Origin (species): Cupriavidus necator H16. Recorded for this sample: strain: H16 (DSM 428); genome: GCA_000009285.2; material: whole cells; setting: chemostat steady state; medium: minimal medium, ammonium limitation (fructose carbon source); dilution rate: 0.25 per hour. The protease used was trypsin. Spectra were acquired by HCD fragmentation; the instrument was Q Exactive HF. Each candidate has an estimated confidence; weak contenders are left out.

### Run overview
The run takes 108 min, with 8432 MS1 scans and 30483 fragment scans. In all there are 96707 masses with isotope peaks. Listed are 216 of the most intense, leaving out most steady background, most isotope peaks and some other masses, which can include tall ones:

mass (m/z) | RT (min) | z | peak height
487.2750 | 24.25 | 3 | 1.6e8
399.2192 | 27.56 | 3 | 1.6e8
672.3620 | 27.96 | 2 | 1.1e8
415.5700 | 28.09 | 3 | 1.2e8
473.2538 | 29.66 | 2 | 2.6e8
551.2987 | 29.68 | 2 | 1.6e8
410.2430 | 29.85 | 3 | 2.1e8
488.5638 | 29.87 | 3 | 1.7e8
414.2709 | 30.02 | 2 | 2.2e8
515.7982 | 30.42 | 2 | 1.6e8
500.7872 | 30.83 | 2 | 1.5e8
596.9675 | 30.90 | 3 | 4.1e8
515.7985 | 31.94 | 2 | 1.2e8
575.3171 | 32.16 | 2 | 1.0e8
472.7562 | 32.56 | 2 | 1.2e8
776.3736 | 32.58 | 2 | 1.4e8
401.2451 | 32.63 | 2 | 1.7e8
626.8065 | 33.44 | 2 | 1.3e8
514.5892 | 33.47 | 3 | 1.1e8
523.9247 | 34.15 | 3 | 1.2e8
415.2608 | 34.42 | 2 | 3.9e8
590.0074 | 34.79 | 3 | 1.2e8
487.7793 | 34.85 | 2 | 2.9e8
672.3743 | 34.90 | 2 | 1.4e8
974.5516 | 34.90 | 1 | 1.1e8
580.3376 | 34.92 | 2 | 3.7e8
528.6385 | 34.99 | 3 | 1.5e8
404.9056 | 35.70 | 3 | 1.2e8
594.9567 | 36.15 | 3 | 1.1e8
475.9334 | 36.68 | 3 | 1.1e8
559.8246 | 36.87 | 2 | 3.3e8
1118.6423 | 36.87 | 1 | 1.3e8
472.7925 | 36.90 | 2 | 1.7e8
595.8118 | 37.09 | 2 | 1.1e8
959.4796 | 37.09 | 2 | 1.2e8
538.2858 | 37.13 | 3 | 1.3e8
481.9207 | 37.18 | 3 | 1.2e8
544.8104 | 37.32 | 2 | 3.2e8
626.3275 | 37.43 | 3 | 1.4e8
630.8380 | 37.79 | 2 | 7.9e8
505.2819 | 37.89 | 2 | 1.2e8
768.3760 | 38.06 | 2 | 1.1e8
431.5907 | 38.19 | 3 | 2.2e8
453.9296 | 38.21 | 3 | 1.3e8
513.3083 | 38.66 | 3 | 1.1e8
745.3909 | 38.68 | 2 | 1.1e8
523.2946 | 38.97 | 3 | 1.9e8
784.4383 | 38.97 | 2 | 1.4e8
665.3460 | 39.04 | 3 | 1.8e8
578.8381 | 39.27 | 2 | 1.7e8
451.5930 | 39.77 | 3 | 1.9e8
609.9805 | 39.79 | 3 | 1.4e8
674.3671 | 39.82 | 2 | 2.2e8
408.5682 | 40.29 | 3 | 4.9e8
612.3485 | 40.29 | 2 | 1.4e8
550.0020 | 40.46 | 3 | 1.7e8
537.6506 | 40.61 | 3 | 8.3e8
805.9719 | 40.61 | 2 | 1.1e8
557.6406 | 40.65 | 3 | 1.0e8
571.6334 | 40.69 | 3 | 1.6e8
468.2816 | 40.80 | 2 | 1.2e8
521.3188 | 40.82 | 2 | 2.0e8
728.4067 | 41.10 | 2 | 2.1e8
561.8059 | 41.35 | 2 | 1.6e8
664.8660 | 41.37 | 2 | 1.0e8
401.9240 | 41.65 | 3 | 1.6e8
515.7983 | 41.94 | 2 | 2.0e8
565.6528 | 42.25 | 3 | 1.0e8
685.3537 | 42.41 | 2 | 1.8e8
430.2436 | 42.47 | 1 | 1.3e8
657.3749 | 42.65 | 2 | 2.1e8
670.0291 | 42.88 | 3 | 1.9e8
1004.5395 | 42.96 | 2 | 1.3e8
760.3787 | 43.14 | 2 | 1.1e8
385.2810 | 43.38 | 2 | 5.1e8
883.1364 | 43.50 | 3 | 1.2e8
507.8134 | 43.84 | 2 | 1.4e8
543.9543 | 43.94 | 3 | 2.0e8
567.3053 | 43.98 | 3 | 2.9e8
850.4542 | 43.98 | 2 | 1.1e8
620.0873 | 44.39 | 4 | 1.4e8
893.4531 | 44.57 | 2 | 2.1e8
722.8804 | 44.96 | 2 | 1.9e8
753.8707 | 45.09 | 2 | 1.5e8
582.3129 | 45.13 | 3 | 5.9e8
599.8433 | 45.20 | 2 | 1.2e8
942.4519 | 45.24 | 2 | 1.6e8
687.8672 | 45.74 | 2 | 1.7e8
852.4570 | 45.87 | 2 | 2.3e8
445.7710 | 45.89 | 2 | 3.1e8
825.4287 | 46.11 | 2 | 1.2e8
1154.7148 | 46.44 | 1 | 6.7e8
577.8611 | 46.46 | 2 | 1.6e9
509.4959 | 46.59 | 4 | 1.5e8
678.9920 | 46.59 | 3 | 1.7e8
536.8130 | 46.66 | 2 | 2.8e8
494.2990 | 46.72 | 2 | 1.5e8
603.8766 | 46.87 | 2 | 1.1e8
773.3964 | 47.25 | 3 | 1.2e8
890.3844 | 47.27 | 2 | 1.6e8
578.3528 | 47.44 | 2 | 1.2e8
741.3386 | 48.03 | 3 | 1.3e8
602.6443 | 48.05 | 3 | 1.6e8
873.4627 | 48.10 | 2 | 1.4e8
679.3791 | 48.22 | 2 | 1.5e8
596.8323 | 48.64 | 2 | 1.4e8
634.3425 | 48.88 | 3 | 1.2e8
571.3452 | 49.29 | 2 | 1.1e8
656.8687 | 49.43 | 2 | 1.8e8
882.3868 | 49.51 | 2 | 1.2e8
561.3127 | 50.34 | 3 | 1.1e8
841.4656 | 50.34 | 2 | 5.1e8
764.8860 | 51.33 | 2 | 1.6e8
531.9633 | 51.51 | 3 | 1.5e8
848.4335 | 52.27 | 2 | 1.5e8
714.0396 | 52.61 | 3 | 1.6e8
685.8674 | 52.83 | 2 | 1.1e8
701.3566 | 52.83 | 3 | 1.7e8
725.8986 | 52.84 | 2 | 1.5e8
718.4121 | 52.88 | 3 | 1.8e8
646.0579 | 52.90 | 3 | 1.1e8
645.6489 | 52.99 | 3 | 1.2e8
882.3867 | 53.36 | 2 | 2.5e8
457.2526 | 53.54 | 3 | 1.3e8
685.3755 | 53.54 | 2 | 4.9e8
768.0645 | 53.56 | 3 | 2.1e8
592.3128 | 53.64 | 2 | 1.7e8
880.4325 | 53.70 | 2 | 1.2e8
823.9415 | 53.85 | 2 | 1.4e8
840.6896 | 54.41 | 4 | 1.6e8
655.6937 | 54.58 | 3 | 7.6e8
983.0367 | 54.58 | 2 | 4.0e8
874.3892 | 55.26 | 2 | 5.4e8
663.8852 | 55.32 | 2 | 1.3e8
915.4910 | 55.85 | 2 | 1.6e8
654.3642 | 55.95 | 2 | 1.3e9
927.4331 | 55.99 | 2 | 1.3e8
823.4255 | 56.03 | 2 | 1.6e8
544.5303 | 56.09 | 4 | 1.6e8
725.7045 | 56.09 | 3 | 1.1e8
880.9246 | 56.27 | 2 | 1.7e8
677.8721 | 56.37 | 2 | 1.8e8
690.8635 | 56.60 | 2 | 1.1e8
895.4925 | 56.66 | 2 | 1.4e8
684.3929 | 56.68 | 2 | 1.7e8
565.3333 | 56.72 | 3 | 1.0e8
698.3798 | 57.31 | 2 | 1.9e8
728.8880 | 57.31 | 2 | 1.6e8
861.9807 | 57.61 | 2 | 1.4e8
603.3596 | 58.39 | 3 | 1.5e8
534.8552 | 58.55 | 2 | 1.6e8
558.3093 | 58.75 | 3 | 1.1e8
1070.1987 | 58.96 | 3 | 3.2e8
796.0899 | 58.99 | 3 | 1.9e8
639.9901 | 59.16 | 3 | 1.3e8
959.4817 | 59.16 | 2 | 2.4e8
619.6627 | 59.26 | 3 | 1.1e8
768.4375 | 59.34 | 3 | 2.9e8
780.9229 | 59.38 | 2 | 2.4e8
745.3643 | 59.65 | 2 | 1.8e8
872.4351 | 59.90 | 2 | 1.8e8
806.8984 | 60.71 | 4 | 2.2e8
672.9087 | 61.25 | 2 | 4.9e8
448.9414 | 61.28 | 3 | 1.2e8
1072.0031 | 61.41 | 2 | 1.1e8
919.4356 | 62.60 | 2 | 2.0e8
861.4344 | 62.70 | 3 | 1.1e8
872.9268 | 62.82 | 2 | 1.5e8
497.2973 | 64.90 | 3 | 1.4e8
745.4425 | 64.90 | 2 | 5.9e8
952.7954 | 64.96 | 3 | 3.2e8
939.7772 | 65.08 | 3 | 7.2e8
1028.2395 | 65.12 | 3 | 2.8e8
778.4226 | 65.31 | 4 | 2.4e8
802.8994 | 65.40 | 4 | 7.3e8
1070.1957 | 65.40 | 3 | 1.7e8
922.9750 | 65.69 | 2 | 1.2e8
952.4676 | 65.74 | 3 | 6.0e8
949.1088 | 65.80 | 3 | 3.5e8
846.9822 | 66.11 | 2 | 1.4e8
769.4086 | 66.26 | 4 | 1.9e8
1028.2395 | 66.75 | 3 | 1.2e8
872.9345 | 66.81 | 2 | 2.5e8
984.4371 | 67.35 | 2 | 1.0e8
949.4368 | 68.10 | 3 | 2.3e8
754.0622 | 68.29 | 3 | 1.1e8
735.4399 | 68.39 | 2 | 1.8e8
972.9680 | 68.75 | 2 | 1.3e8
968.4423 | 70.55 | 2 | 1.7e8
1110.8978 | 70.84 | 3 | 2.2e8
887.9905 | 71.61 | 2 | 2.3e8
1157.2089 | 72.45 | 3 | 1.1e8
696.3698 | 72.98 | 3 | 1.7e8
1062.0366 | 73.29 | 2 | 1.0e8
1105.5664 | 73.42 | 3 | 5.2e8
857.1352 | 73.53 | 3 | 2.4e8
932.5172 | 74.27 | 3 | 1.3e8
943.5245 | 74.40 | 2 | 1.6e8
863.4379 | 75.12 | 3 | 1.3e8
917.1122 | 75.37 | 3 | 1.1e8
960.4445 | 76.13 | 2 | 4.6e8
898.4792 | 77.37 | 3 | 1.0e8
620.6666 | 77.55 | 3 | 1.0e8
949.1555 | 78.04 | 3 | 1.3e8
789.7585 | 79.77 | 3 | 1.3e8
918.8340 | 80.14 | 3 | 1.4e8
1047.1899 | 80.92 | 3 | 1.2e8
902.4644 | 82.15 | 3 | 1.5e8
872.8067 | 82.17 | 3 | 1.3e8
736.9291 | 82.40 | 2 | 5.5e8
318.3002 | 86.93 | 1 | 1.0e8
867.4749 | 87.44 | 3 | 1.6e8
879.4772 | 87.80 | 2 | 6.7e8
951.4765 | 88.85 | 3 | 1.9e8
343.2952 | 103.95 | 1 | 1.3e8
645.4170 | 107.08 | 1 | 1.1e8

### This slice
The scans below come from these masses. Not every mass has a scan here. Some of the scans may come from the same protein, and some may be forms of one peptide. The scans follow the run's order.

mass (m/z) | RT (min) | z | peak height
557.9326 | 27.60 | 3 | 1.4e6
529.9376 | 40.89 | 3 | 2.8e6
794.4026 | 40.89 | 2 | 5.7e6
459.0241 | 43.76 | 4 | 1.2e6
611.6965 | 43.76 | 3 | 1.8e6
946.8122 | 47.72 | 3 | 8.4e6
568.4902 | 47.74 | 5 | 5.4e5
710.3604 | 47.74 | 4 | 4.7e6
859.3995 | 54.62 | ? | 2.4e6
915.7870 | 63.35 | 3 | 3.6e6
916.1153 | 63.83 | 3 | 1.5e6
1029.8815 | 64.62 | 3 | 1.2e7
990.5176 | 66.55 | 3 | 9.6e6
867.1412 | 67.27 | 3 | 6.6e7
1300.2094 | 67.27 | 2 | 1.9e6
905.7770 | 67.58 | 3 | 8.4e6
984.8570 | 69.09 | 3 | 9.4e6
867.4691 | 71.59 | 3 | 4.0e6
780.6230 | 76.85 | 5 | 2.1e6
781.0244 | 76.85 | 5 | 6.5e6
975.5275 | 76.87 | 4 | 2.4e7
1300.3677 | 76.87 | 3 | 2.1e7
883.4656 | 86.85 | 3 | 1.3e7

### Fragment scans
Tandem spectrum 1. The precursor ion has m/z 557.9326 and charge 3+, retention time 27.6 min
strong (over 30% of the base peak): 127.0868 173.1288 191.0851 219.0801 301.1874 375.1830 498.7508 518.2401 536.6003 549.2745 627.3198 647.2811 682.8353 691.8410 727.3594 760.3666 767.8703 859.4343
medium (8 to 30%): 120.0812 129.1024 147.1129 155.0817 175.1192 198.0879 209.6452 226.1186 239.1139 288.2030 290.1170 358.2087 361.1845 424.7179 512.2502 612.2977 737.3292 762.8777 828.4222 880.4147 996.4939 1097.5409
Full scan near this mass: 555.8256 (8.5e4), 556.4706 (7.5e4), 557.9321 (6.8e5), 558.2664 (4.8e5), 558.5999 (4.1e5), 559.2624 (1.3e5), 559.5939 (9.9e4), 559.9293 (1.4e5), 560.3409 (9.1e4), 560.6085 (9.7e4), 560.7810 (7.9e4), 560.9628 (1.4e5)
Sequence: M[Oxidation]AAEGVTHVIEC[Carbamidomethyl]GPGK
ID confidence: 0.99
Fragment annotation: 129.1024 y1-H2O, 147.1129 y1, 155.0817 b2-CH4SO, 191.0851 a2, 219.0801 b2, 226.1186 b3-CH4SO, 239.1139 int TH, 290.1170 b3, 301.1874 y3, 358.2087 y4, 498.7508 y9++, 518.2401 y5, 536.6003 precursor-CH4SO+++, 549.2745 y10++, 612.2977 b7-CH4SO, 627.3198 y12++, 647.2811 y6, 682.8353 y13-H2O++, 691.8410 y13++, 727.3594 y14++, 760.3666 y7, 762.8777 y15++, 859.4343 y8, 996.4939 y9, 1097.5409 y10

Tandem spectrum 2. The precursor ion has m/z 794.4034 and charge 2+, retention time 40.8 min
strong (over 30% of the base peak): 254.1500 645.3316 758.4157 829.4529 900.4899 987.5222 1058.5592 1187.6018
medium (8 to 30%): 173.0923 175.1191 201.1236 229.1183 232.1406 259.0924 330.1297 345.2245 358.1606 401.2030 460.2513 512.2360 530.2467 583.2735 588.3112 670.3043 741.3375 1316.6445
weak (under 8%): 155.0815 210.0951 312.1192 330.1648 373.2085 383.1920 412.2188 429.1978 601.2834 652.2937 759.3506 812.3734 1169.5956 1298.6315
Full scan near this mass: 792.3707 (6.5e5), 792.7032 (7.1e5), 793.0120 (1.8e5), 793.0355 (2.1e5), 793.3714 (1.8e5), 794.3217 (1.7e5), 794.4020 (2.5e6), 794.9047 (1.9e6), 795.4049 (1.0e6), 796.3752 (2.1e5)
Sequence: ATVEEASAALGQDLGR
ID confidence: 0.99
Fragment annotation: 155.0815 b2-H2O, 173.0923 b2, 175.1191 y1, 201.1236 int TV, 229.1183 int VE, 232.1406 y2, 254.1500 b3-H2O, 259.0924 int EE, 312.1192 int EEA-H2O, 330.1297 int EEA, 330.1648 int TVE, 345.2245 y3, 358.1606 int VEE, 373.2085 a4, 383.1920 b4-H2O, 401.2030 b4, 429.1978 int VEEA, 460.2513 y4, 512.2360 b5-H2O, 530.2467 b5, 583.2735 b6-H2O, 588.3112 y5, 601.2834 b6, 645.3316 y6, 670.3043 b7-H2O, 741.3375 b8-H2O, 758.4157 y7, 759.3506 b8, 812.3734 b9-H2O, 829.4529 y8, 900.4899 y9, 987.5222 y10, 1058.5592 y11, 1169.5956 y12-H2O, 1187.6018 y12, 1298.6315 y13-H2O, 1316.6445 y13

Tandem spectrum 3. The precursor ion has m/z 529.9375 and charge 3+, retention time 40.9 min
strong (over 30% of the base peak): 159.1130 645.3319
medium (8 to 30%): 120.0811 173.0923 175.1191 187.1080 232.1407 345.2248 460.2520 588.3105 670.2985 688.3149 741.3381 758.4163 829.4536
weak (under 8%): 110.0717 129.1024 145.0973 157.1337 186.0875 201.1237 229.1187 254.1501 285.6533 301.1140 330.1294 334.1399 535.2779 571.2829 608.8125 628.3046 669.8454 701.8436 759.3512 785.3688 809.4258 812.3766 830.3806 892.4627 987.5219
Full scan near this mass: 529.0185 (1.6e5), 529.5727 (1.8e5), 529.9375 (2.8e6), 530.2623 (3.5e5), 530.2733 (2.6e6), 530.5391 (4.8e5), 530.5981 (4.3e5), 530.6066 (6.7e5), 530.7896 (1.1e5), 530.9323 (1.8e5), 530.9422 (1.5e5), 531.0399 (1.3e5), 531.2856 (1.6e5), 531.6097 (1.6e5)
The same neutral mass as scan 2, in a different charge state and at about the same time. Recurring here: that scan's y2, y3, y4, y5, y6, y7, y8 and y10.
Sequence: ATVEEASAALGQDLGR
ID confidence: 0.99
Fragment annotation: 145.0973 a2, 173.0923 b2, 175.1191 y1, 186.0875 int GQ, 201.1237 int TV, 229.1187 int VE, 232.1407 y2, 254.1501 b3-H2O, 285.6533 y5-H2O++, 301.1140 int GQD, 330.1294 int EEA, 345.2248 y3, 460.2520 y4, 571.2829 y5-NH3, 588.3105 y5, 628.3046 y6-NH3, 645.3319 y6, 670.2985 b7-H2O, 688.3149 b7, 741.3381 b8-H2O, 758.4163 y7, 759.3512 b8, 812.3766 b9-H2O, 829.4536 y8, 987.5219 y10

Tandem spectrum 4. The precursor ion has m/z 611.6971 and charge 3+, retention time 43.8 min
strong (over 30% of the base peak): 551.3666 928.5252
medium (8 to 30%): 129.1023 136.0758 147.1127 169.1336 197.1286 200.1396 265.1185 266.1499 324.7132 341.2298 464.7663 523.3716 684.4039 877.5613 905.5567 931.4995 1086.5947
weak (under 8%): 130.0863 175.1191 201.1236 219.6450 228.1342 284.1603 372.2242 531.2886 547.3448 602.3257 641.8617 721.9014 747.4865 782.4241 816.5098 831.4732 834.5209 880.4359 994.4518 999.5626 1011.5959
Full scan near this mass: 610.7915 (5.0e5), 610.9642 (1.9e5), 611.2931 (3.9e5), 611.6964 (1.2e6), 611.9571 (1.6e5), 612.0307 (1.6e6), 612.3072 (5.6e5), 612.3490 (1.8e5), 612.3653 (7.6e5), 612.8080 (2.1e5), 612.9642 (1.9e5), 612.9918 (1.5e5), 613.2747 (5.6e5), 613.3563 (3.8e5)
Sequence: RALPLPVSAPFHSSLLK
ID confidence: 0.99
Fragment annotation: 129.1023 y1-H2O, 130.0863 y1-NH3, 147.1127 y1, 169.1336 int PV-CO, 197.1286 int PV, 201.1236 int SL, 219.6450 b4++, 266.1499 int PVS-H2O, 284.1603 int PVS, 324.7132 b6++, 341.2298 b3, 464.7663 y8++, 523.3716 a5, 547.3448 y5, 551.3666 b5, 641.8617 y12++, 684.4039 y6, 721.9014 b14-H2O++, 747.4865 b7, 816.5098 b8-H2O, 831.4732 y7, 834.5209 b8, 877.5613 a9, 905.5567 b9, 928.5252 y8, 999.5626 y9, 1086.5947 y10

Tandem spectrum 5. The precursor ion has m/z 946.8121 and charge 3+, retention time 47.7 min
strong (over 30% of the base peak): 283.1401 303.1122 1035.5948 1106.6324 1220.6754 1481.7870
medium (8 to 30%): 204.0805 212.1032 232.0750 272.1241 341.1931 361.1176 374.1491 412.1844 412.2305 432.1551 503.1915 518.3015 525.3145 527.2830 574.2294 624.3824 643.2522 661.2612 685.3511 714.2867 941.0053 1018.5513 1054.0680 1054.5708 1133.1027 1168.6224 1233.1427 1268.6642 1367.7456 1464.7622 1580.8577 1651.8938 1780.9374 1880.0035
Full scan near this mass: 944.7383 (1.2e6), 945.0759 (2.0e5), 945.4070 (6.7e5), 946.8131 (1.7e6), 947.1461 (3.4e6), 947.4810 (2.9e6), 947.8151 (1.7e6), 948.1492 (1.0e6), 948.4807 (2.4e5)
Sequence: AAC[Carbamidomethyl]AEASAAGVVEAVNFNAPSQVVIAGHK
ID confidence: 0.99
Fragment annotation: 204.0805 int AC[Carbamidomethyl]-CO, 232.0750 int AC[Carbamidomethyl], 272.1241 int AEA, 283.1401 int NAP, 303.1122 b3, 341.1931 y3, 361.1176 int C[Carbamidomethyl]AE, 374.1491 b4, 412.2305 y4, 432.1551 int AC[Carbamidomethyl]AE, 503.1915 b5, 518.3015 y10++, 525.3145 y5, 574.2294 b6, 624.3824 y6, 643.2522 b7-H2O, 661.2612 b7, 714.2867 b8-H2O, 1018.5513 y20++, 1035.5948 y10, 1054.0680 y21++, 1054.5708 y21++ 13C, 1106.6324 y11, 1133.1027 y23++, 1168.6224 y24++, 1220.6754 y12, 1233.1427 y25++, 1268.6642 y26++, 1367.7456 y13, 1464.7622 y14-NH3, 1481.7870 y14, 1580.8577 y15, 1651.8938 y16, 1780.9374 y17, 1880.0035 y18

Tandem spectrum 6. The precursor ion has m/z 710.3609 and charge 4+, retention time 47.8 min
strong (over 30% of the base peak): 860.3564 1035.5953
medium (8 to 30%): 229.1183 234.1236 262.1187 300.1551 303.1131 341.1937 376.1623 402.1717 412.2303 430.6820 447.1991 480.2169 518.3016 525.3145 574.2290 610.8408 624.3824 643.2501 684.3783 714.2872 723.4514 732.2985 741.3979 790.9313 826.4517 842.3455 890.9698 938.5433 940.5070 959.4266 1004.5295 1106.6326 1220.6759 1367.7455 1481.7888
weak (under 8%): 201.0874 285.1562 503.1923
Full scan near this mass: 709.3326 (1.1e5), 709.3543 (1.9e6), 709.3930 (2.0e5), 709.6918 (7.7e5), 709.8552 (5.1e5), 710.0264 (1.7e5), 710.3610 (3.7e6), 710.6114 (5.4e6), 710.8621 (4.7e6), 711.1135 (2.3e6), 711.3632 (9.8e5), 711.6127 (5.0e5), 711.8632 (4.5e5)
Same neutral mass as scan 5, at another charge and at about the same time. Recurring here: that scan's y5, y6, y10, y10++, y11, y12, y13 and y14.
Sequence: AAC[Carbamidomethyl]AEASAAGVVEAVNFNAPSQVVIAGHK
ID confidence: 0.99
Fragment annotation: 201.0874 int AE, 229.1183 int VE, 234.1236 int NF-CO, 262.1187 int NF, 285.1562 int AVN, 300.1551 int VEA, 303.1131 b3, 341.1937 y3, 376.1623 int NFN, 412.2303 y4, 447.1991 int NFNA, 503.1923 b5, 518.3016 y10++, 525.3145 y5, 574.2290 b6, 610.8408 y12++, 624.3824 y6, 643.2501 b7-H2O, 684.3783 y13++, 714.2872 b8-H2O, 723.4514 y7, 732.2985 b8, 741.3979 y14++, 790.9313 y15++, 826.4517 y16++, 842.3455 b10-H2O, 860.3564 b10, 890.9698 y17++, 938.5433 y9, 940.5070 y18++, 959.4266 b11, 1035.5953 y10, 1106.6326 y11, 1220.6759 y12, 1367.7455 y13, 1481.7888 y14

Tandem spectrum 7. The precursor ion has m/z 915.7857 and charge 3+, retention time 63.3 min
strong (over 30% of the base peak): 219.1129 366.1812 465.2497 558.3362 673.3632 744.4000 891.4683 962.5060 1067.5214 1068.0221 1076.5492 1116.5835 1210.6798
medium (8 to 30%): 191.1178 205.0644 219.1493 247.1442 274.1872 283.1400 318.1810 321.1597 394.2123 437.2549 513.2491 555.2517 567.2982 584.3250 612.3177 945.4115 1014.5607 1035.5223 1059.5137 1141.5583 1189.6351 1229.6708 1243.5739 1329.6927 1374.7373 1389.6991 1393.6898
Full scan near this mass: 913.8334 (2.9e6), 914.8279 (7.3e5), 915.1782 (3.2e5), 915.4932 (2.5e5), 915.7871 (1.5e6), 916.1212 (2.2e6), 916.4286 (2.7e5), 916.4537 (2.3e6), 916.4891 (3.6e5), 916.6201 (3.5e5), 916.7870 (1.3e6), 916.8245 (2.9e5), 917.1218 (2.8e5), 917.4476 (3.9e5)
Sequence: FAFVFPGQGSQSVGM[Oxidation]LNAFADNAVVR
ID confidence: 0.99
Fragment annotation: 191.1178 a2, 205.0644 int GM[Oxidation], 219.1129 b2, 219.1493 int FV-CO, 247.1442 int FV, 274.1872 y2, 283.1400 int PGQ, 318.1810 int AFV, 366.1812 b3, 394.2123 int FVF, 437.2549 a4, 465.2497 b4, 555.2517 int PGQGSQ, 558.3362 y5, 584.3250 a5, 612.3177 b5, 673.3632 y6, 744.4000 y7, 891.4683 y8, 962.5060 y9, 1035.5223 y21-CH4SO++, 1059.5137 y10-NH3, 1067.5214 y21++, 1068.0221 y21++ 13C, 1076.5492 y10, 1189.6351 y11, 1329.6927 y13-CH4SO, 1393.6898 y13

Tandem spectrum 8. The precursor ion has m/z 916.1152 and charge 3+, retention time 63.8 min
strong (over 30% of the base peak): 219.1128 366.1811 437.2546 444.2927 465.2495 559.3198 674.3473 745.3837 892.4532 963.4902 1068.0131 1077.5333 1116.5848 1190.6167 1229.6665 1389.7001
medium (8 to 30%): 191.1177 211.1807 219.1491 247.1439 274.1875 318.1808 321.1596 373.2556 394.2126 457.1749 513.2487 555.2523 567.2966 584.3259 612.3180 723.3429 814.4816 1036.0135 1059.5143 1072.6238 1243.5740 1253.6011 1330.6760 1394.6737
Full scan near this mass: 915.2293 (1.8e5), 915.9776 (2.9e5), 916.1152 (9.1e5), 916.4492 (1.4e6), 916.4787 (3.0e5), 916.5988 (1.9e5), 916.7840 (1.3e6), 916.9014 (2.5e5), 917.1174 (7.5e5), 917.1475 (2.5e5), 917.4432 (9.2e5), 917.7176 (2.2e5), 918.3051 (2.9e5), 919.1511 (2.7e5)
Relative to scan 7, the neutral mass is about 0.99 Da heavier. Shared peaks include scan 7's b2, b3, b4, b5 and y2. Shifted by that mass: scan 7's y5 to 559.3198, y6 to 674.3473, y7 to 745.3837, y8 to 892.4532, y9 to 963.4902.
Sequence: FAFVFPGQGSQSVGM[Oxidation]LNAFADN[Deamidated]AVVR
ID confidence: 0.99
Fragment annotation: 191.1177 a2, 219.1128 b2, 219.1491 int FV-CO, 247.1439 int FV, 274.1875 y2, 318.1808 int AFV, 366.1811 b3, 373.2556 y3, 394.2126 int FVF, 437.2546 a4, 444.2927 y4, 465.2495 b4, 555.2523 int PGQGSQ, 559.3198 y5, 584.3259 a5, 612.3180 b5, 674.3473 y6, 745.3837 y7, 892.4532 y8, 963.4902 y9, 1036.0135 y21-CH4SO++, 1059.5143 y10-H2O, 1068.0131 y21++, 1077.5333 y10, 1190.6167 y11, 1253.6011 b12, 1330.6760 y13-CH4SO, 1394.6737 y13

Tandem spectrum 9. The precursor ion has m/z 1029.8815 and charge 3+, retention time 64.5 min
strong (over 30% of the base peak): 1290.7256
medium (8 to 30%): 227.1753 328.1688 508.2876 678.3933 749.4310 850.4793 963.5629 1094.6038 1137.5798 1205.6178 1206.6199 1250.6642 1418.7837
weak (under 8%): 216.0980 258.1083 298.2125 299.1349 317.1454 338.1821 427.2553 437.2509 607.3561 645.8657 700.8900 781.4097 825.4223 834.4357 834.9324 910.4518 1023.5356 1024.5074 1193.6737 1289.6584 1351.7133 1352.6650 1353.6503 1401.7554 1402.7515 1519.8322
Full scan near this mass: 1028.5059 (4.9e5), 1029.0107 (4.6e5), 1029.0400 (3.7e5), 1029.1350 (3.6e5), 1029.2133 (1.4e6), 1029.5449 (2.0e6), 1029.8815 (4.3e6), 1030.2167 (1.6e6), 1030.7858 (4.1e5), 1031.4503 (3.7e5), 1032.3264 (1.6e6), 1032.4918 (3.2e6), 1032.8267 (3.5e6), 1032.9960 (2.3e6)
Sequence: LIAEGPAEELNLTTNTQPVMLTAAVAVYR with an M+2 precursor
ID confidence: 0.99
Fragment annotation: 216.0980 int TN, 227.1753 b2, 258.1083 int AEG, 298.2125 b3, 299.1349 int TTN-H2O, 317.1454 int TTN, 328.1688 int PVM, 338.1821 y2, 427.2553 b4, 437.2509 y3, 508.2876 y4, 607.3561 y5, 645.8657 y12++, 678.3933 y6, 700.8900 y13-H2O++, 749.4310 y7, 781.4097 b8, 850.4793 y8, 910.4518 b9, 963.5629 y9, 1023.5356 b10, 1094.6038 y10, 1137.5798 b11, 1193.6737 y11, 1250.6642 b12, 1290.7256 y12, 1351.7133 b13, 1401.7554 y13-NH3, 1402.7515 y13-NH3 13C, 1418.7837 y13, 1519.8322 y14

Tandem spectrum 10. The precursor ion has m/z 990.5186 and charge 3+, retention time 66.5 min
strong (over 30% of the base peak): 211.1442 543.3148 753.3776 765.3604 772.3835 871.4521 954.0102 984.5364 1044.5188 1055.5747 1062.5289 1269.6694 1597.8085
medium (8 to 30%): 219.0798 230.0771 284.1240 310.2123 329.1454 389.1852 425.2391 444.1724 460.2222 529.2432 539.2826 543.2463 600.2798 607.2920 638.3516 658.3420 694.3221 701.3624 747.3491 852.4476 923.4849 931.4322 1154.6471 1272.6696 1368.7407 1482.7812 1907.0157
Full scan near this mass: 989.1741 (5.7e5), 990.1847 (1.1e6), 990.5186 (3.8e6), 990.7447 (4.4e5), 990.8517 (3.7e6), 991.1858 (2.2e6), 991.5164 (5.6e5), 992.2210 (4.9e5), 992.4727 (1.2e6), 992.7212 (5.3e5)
Sequence: M[Oxidation]AGLAFSAPSIPLVN[Deamidated]NVDVAIVNDPDAIK with an M+1 precursor
ID confidence: 0.80
Other candidates: M[Oxidation]AGLAFSAPSIPLVNN[Deamidated]VDVAIVNDPDAIK with an M+1 precursor - 0.10
Fragment annotation (top candidate): 211.1442 int IP, 219.0798 b2, 230.0771 int N[Deamidated]N, 284.1240 int PDA, 310.2123 int PLV, 329.1454 int VN[Deamidated]N, 389.1852 b4, 425.2391 int PLVN[Deamidated], 444.1724 int N[Deamidated]NVD, 460.2222 b5, 539.2826 int PLVN[Deamidated]N, 543.3148 y5, 607.2920 b6, 638.3516 int PLVN[Deamidated]NV, 658.3420 y6, 694.3221 b7, 701.3624 b8-CH4SO, 747.3491 b8-H2O, 765.3604 b8, 772.3835 y7, 871.4521 y8, 931.4322 b10-H2O, 954.0102 y18++, 984.5364 y9, 1044.5188 b11-H2O, 1055.5747 y10, 1062.5289 b11, 1154.6471 y11, 1269.6694 y12, 1272.6696 b13, 1368.7407 y13, 1482.7812 y14, 1597.8085 y15, 1907.0157 y18

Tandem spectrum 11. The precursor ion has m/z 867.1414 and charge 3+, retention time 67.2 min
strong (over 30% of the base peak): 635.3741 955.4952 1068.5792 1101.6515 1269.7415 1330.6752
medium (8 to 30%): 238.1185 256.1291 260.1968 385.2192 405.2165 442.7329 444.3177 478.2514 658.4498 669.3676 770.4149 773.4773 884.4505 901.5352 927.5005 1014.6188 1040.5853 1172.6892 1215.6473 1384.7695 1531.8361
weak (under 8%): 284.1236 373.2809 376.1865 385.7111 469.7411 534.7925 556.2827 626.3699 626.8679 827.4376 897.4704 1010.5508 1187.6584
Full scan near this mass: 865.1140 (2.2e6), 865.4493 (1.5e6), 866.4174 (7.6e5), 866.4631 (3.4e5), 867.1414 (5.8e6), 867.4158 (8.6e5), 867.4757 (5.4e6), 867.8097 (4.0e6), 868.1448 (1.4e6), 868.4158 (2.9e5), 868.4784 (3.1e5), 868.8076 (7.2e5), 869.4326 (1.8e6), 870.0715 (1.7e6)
Sequence: RIDGNLTGGAIFDPASLQDTLALLK
ID confidence: 0.99
Fragment annotation: 238.1185 int PAS-H2O, 256.1291 int PAS, 260.1968 y2, 284.1236 int DPA, 373.2809 y3, 376.1865 int IFD, 385.2192 b3, 385.7111 b7++, 405.2165 b8-H2O++, 442.7329 b9++, 444.3177 y4, 469.7411 b10-NH3++, 478.2514 b10++, 534.7925 b11++, 556.2827 b5, 626.3699 y12-H2O++, 626.8679 y12-H2O++ 13C, 635.3741 y12++, 658.4498 y6, 669.3676 b6, 770.4149 b7, 773.4773 y7, 827.4376 b8, 884.4505 b9, 901.5352 y8, 927.5005 a10, 955.4952 b10, 1014.6188 y9, 1040.5853 a11, 1068.5792 b11, 1101.6515 y10, 1172.6892 y11, 1187.6584 a12, 1215.6473 b12, 1269.7415 y12, 1330.6752 b13, 1384.7695 y13, 1531.8361 y14

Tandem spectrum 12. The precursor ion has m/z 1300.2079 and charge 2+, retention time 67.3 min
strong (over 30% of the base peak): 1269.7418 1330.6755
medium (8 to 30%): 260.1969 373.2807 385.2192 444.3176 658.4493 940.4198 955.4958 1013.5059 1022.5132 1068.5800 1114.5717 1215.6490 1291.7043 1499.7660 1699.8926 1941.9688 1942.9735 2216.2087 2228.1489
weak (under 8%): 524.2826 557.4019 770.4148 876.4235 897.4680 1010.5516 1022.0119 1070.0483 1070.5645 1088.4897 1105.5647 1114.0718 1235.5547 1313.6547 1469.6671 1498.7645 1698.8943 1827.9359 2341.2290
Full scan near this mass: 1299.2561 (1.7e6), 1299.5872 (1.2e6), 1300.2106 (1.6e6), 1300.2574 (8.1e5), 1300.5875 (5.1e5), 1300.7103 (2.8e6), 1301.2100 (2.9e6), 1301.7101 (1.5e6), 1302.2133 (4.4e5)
Same neutral mass as scan 11, in a different charge state and at about the same time. Shared peaks include that scan's b11, b12, b13, y2, y3, y4, y6 and y12.
Sequence: RIDGNLTGGAIFDPASLQDTLALLK
ID confidence: 0.99
Fragment annotation: 260.1969 y2, 373.2807 y3, 385.2192 b3, 444.3176 y4, 557.4019 y5, 658.4493 y6, 770.4148 b7, 955.4958 b10, 1013.5059 b20-NH3++, 1022.0119 b20++, 1022.5132 b20++ 13C, 1068.5800 b11, 1070.0483 b21-NH3++, 1105.5647 b22-NH3++, 1114.0718 b22++, 1114.5717 b22++ 13C, 1215.6490 b12, 1269.7418 y12, 1291.7043 precursor-NH3++, 1313.6547 b13-NH3, 1330.6755 b13, 1498.7645 b15, 1499.7660 b15 13C, 1698.8943 b17, 1699.8926 b17 13C, 1941.9688 b19, 1942.9735 b19 13C

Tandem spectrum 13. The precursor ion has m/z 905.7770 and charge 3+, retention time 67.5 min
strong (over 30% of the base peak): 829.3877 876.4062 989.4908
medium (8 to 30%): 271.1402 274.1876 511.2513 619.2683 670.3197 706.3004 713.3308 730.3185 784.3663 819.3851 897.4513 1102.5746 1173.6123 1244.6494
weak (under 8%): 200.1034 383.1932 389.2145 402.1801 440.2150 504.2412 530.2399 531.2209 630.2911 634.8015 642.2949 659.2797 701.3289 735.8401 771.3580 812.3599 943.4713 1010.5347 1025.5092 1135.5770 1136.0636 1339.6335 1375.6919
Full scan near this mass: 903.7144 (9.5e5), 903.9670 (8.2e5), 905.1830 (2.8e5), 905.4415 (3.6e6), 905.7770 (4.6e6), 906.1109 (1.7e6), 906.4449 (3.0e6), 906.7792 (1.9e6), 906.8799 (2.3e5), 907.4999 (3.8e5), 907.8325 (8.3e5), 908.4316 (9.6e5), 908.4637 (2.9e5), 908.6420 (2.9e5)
Sequence: AQAMQEAVPVGEGAMAAILGLSDDDVR with an M+1 precursor
ID confidence: 0.99
Fragment annotation: 200.1034 b2, 271.1402 b3, 274.1876 y2, 383.1932 int PVGE, 389.2145 y3, 402.1801 b4, 440.2150 int PVGEG, 504.2412 y4, 511.2513 int PVGEGA, 530.2399 b5, 619.2683 y5, 659.2797 b6, 706.3004 y6, 730.3185 b7, 812.3599 b8-NH3, 819.3851 y7, 829.3877 b8, 876.4062 y8, 943.4713 y19++, 989.4908 y9, 1025.5092 b10, 1102.5746 y10, 1173.6123 y11, 1244.6494 y12, 1339.6335 b14, 1375.6919 y13

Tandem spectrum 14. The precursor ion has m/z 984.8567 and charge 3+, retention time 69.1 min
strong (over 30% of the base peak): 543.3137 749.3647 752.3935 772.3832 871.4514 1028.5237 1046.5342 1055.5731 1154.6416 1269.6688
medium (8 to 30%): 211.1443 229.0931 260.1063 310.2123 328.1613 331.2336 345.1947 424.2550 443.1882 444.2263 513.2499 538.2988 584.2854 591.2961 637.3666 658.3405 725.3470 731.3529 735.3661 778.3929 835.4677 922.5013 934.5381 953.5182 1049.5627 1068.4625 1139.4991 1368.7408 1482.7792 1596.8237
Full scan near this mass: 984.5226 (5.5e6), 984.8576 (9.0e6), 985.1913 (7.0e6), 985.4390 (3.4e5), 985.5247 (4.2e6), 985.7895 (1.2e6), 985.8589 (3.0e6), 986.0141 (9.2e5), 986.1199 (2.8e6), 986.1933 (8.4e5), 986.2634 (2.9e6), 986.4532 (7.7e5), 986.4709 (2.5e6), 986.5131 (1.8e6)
Sequence: MAGLAFSAPSIPLVNNVDVAIVNDPDAIK with an M+1 precursor
ID confidence: 0.99
Fragment annotation: 211.1443 int IP, 229.0931 int NN, 260.1063 b3, 310.2123 int PLV, 328.1613 int VNN, 331.2336 y3, 424.2550 int PLVN, 443.1882 int NNVD, 444.2263 b5, 538.2988 int PLVNN, 543.3137 y5, 591.2961 b6, 637.3666 int PLVNNV, 658.3405 y6, 731.3529 b8-H2O, 749.3647 b8, 772.3832 y7, 871.4514 y8, 953.5182 y18++, 1028.5237 b11-H2O, 1046.5342 b11, 1055.5731 y10, 1154.6416 y11, 1269.6688 y12, 1368.7408 y13, 1482.7792 y14, 1596.8237 y15

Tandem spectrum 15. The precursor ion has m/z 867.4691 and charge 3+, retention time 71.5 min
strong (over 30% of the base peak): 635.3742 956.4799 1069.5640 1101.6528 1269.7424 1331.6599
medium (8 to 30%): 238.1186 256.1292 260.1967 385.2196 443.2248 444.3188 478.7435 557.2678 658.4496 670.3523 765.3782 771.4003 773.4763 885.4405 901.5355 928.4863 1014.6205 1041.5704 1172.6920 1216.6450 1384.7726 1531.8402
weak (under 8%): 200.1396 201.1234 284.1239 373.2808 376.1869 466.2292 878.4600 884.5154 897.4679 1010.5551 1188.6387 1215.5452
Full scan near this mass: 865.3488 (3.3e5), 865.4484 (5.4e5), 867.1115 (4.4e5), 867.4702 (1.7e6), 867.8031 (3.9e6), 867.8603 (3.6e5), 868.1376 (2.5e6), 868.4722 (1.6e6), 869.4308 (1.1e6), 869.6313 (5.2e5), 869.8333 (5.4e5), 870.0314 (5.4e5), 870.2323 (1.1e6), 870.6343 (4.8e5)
Against scan 11, the neutral mass is about 0.98 Da heavier. Shared peaks include that scan's y8, y9, y10, y11, y12, y12++, y13 and y14. Shifted by that mass, divided by the ion's charge: scan 11's b5 to 557.2678, b6 to 670.3523, b7 to 771.4003, b9 to 885.4405, b9++ to 443.2248.
Sequence: RIDGN[Deamidated]LTGGAIFDPASLQDTLALLK
ID confidence: 0.98
Fragment annotation: 201.1234 int SL, 238.1186 int PAS-H2O, 256.1292 int PAS, 260.1967 y2, 284.1239 int DPA, 373.2808 y3, 376.1869 int IFD, 385.2196 b3, 443.2248 b9++, 444.3188 y4, 478.7435 b10++, 557.2678 b5, 635.3742 y12++, 658.4496 y6, 670.3523 b6, 771.4003 b7, 773.4763 y7, 884.5154 y8-NH3, 885.4405 b9, 901.5355 y8, 928.4863 a10, 956.4799 b10, 1014.6205 y9, 1041.5704 a11, 1069.5640 b11, 1101.6528 y10, 1172.6920 y11, 1269.7424 y12, 1331.6599 b13, 1384.7726 y13, 1531.8402 y14

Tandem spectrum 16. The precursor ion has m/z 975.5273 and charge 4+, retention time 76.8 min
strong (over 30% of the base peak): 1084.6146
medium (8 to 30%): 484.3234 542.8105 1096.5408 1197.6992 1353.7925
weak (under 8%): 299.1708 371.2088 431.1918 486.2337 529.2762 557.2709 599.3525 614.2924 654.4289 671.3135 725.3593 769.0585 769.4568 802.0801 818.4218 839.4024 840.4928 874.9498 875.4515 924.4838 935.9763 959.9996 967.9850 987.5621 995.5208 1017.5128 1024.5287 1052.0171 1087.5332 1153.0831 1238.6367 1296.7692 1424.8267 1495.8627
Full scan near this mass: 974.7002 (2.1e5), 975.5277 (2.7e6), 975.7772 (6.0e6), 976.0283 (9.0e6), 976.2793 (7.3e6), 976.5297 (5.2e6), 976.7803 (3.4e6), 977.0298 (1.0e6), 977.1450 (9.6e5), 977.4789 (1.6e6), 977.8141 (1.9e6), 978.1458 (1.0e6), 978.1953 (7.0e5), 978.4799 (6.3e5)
Sequence: AWLDAGGPAPALVAGHSLGEYSALVAAGVIPFADAVPLVR
ID confidence: 0.99
Fragment annotation: 299.1708 int VAAG, 371.2088 b3, 431.1918 int PFAD, 484.3234 y4, 486.2337 b4, 529.2762 a5, 542.8105 y10++, 557.2709 b5, 599.3525 y11++, 614.2924 b6, 654.4289 y6, 671.3135 b7, 769.4568 y7, 839.4024 b9, 840.4928 y8, 935.9763 b20++, 987.5621 y9, 1017.5128 b21++, 1052.0171 b22-H2O++, 1084.6146 y10, 1087.5332 b23-H2O++, 1096.5408 b23++, 1153.0831 b24++, 1197.6992 y11, 1296.7692 y12, 1353.7925 y13, 1424.8267 y14, 1495.8627 y15

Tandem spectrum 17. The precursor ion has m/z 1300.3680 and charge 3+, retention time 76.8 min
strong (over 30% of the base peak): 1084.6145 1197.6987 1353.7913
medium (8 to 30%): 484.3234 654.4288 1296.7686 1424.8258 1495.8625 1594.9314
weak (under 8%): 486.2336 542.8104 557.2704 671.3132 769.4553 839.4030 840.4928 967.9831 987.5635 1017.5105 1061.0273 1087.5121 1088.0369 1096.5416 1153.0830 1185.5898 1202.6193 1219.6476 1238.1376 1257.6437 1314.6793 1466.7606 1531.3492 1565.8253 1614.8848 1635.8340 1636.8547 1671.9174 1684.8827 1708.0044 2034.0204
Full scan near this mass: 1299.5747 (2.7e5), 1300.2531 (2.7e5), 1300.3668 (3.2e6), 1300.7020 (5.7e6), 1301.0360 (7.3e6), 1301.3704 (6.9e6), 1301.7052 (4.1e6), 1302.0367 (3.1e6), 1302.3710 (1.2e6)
The same neutral mass as scan 16, at another charge and at about the same time. Recurring here: scan 16's y9, y10, y10++, y11, y12, y13, y14 and y15.
Sequence: AWLDAGGPAPALVAGHSLGEYSALVAAGVIPFADAVPLVR
ID confidence: 0.99
Fragment annotation: 484.3234 y4, 486.2336 b4, 542.8104 y10++, 557.2704 b5, 654.4288 y6, 671.3132 b7, 769.4553 y7, 839.4030 b9, 840.4928 y8, 987.5635 y9, 1017.5105 b21++, 1061.0273 b22++, 1084.6145 y10, 1096.5416 b23++, 1153.0830 b24++, 1197.6987 y11, 1202.6193 b25++, 1219.6476 b13, 1238.1376 b26++, 1296.7686 y12, 1353.7913 y13, 1424.8258 y14, 1466.7606 b16-H2O, 1495.8625 y15, 1565.8253 b33++, 1594.9314 y16, 1614.8848 y33++, 1671.9174 y35++, 1684.8827 b18, 1708.0044 y17, 2034.0204 b21

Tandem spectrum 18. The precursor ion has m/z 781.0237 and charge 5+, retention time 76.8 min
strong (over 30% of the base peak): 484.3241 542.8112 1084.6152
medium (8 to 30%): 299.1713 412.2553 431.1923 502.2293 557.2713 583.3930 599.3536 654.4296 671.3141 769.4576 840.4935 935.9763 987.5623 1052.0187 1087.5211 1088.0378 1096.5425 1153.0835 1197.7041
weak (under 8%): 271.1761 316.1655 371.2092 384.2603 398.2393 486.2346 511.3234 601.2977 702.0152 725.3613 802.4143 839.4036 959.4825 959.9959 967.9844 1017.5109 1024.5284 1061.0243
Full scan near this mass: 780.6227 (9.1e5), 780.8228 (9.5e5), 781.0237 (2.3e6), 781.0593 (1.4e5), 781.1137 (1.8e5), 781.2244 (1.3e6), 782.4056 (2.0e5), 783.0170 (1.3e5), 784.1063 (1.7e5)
Sequence: AWLDAGGPAPALVAGHSLGEYSALVAAGVIPFADAVPLVR with an M+2 precursor
ID confidence: 0.90
Fragment annotation: 299.1713 int VAAG, 316.1655 int PFA, 371.2092 b3, 431.1923 int PFAD, 484.3241 y4, 486.2346 b4, 502.2293 int PFADA, 542.8112 y10++, 557.2713 b5, 583.3930 y5, 599.3536 y11++, 601.2977 int PFADAV, 654.4296 y6, 671.3141 b7, 769.4576 y7, 839.4036 b9, 840.4935 y8, 935.9763 b20++, 987.5623 y9, 1017.5109 b21++, 1052.0187 b22-H2O++, 1061.0243 b22++, 1084.6152 y10, 1096.5425 b23++, 1153.0835 b24++, 1197.7041 y11

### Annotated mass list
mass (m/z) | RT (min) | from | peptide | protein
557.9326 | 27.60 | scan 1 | M[Oxidation]AAEGVTHVIEC[Carbamidomethyl]GPGK | fabD
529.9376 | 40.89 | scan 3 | ATVEEASAALGQDLGR | fabD
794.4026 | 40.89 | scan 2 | ATVEEASAALGQDLGR | fabD
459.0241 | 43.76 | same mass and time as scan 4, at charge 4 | RALPLPVSAPFHSSLLK | fabD
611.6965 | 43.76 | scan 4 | RALPLPVSAPFHSSLLK | fabD
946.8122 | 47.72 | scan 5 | AAC[Carbamidomethyl]AEASAAGVVEAVNFNAPSQVVIAGHK | fabD
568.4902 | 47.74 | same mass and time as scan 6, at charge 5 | AAC[Carbamidomethyl]AEASAAGVVEAVNFNAPSQVVIAGHK | fabD
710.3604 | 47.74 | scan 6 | AAC[Carbamidomethyl]AEASAAGVVEAVNFNAPSQVVIAGHK | fabD
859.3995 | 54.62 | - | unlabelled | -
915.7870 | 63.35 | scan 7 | FAFVFPGQGSQSVGM[Oxidation]LNAFADNAVVR | fabD
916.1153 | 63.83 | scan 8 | FAFVFPGQGSQSVGM[Oxidation]LNAFADN[Deamidated]AVVR | fabD
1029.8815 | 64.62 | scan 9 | LIAEGPAEELNLTTNTQPVMLTAAVAVYR with an M+2 precursor | fabD
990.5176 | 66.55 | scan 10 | M[Oxidation]AGLAFSAPSIPLVN[Deamidated]NVDVAIVNDPDAIK with an M+1 precursor (uncertain) | fabD
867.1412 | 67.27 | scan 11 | RIDGNLTGGAIFDPASLQDTLALLK | fabD
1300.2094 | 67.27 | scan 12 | RIDGNLTGGAIFDPASLQDTLALLK | fabD
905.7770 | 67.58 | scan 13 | AQAMQEAVPVGEGAMAAILGLSDDDVR with an M+1 precursor | fabD
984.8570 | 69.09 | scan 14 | MAGLAFSAPSIPLVNNVDVAIVNDPDAIK with an M+1 precursor | fabD
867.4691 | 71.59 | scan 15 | RIDGN[Deamidated]LTGGAIFDPASLQDTLALLK | fabD
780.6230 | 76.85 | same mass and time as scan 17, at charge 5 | AWLDAGGPAPALVAGHSLGEYSALVAAGVIPFADAVPLVR | fabD
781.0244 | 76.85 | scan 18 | AWLDAGGPAPALVAGHSLGEYSALVAAGVIPFADAVPLVR with an M+2 precursor | fabD
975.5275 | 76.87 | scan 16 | AWLDAGGPAPALVAGHSLGEYSALVAAGVIPFADAVPLVR | fabD
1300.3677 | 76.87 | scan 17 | AWLDAGGPAPALVAGHSLGEYSALVAAGVIPFADAVPLVR | fabD
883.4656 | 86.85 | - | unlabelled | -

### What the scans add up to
- Scans 1, 2, 3, 4, 5, 6, 7, 8, 9, 10, 11, 12, 13, 14, 15, 16, 17 and 18: 10 peptides of Malonyl CoA-acyl carrier protein transacylase (fabD, Q0K8M0). These scans cover residues 3-113, 116-171, 188-204, 214-242, 262-277 and 285-309 of its 309 residues.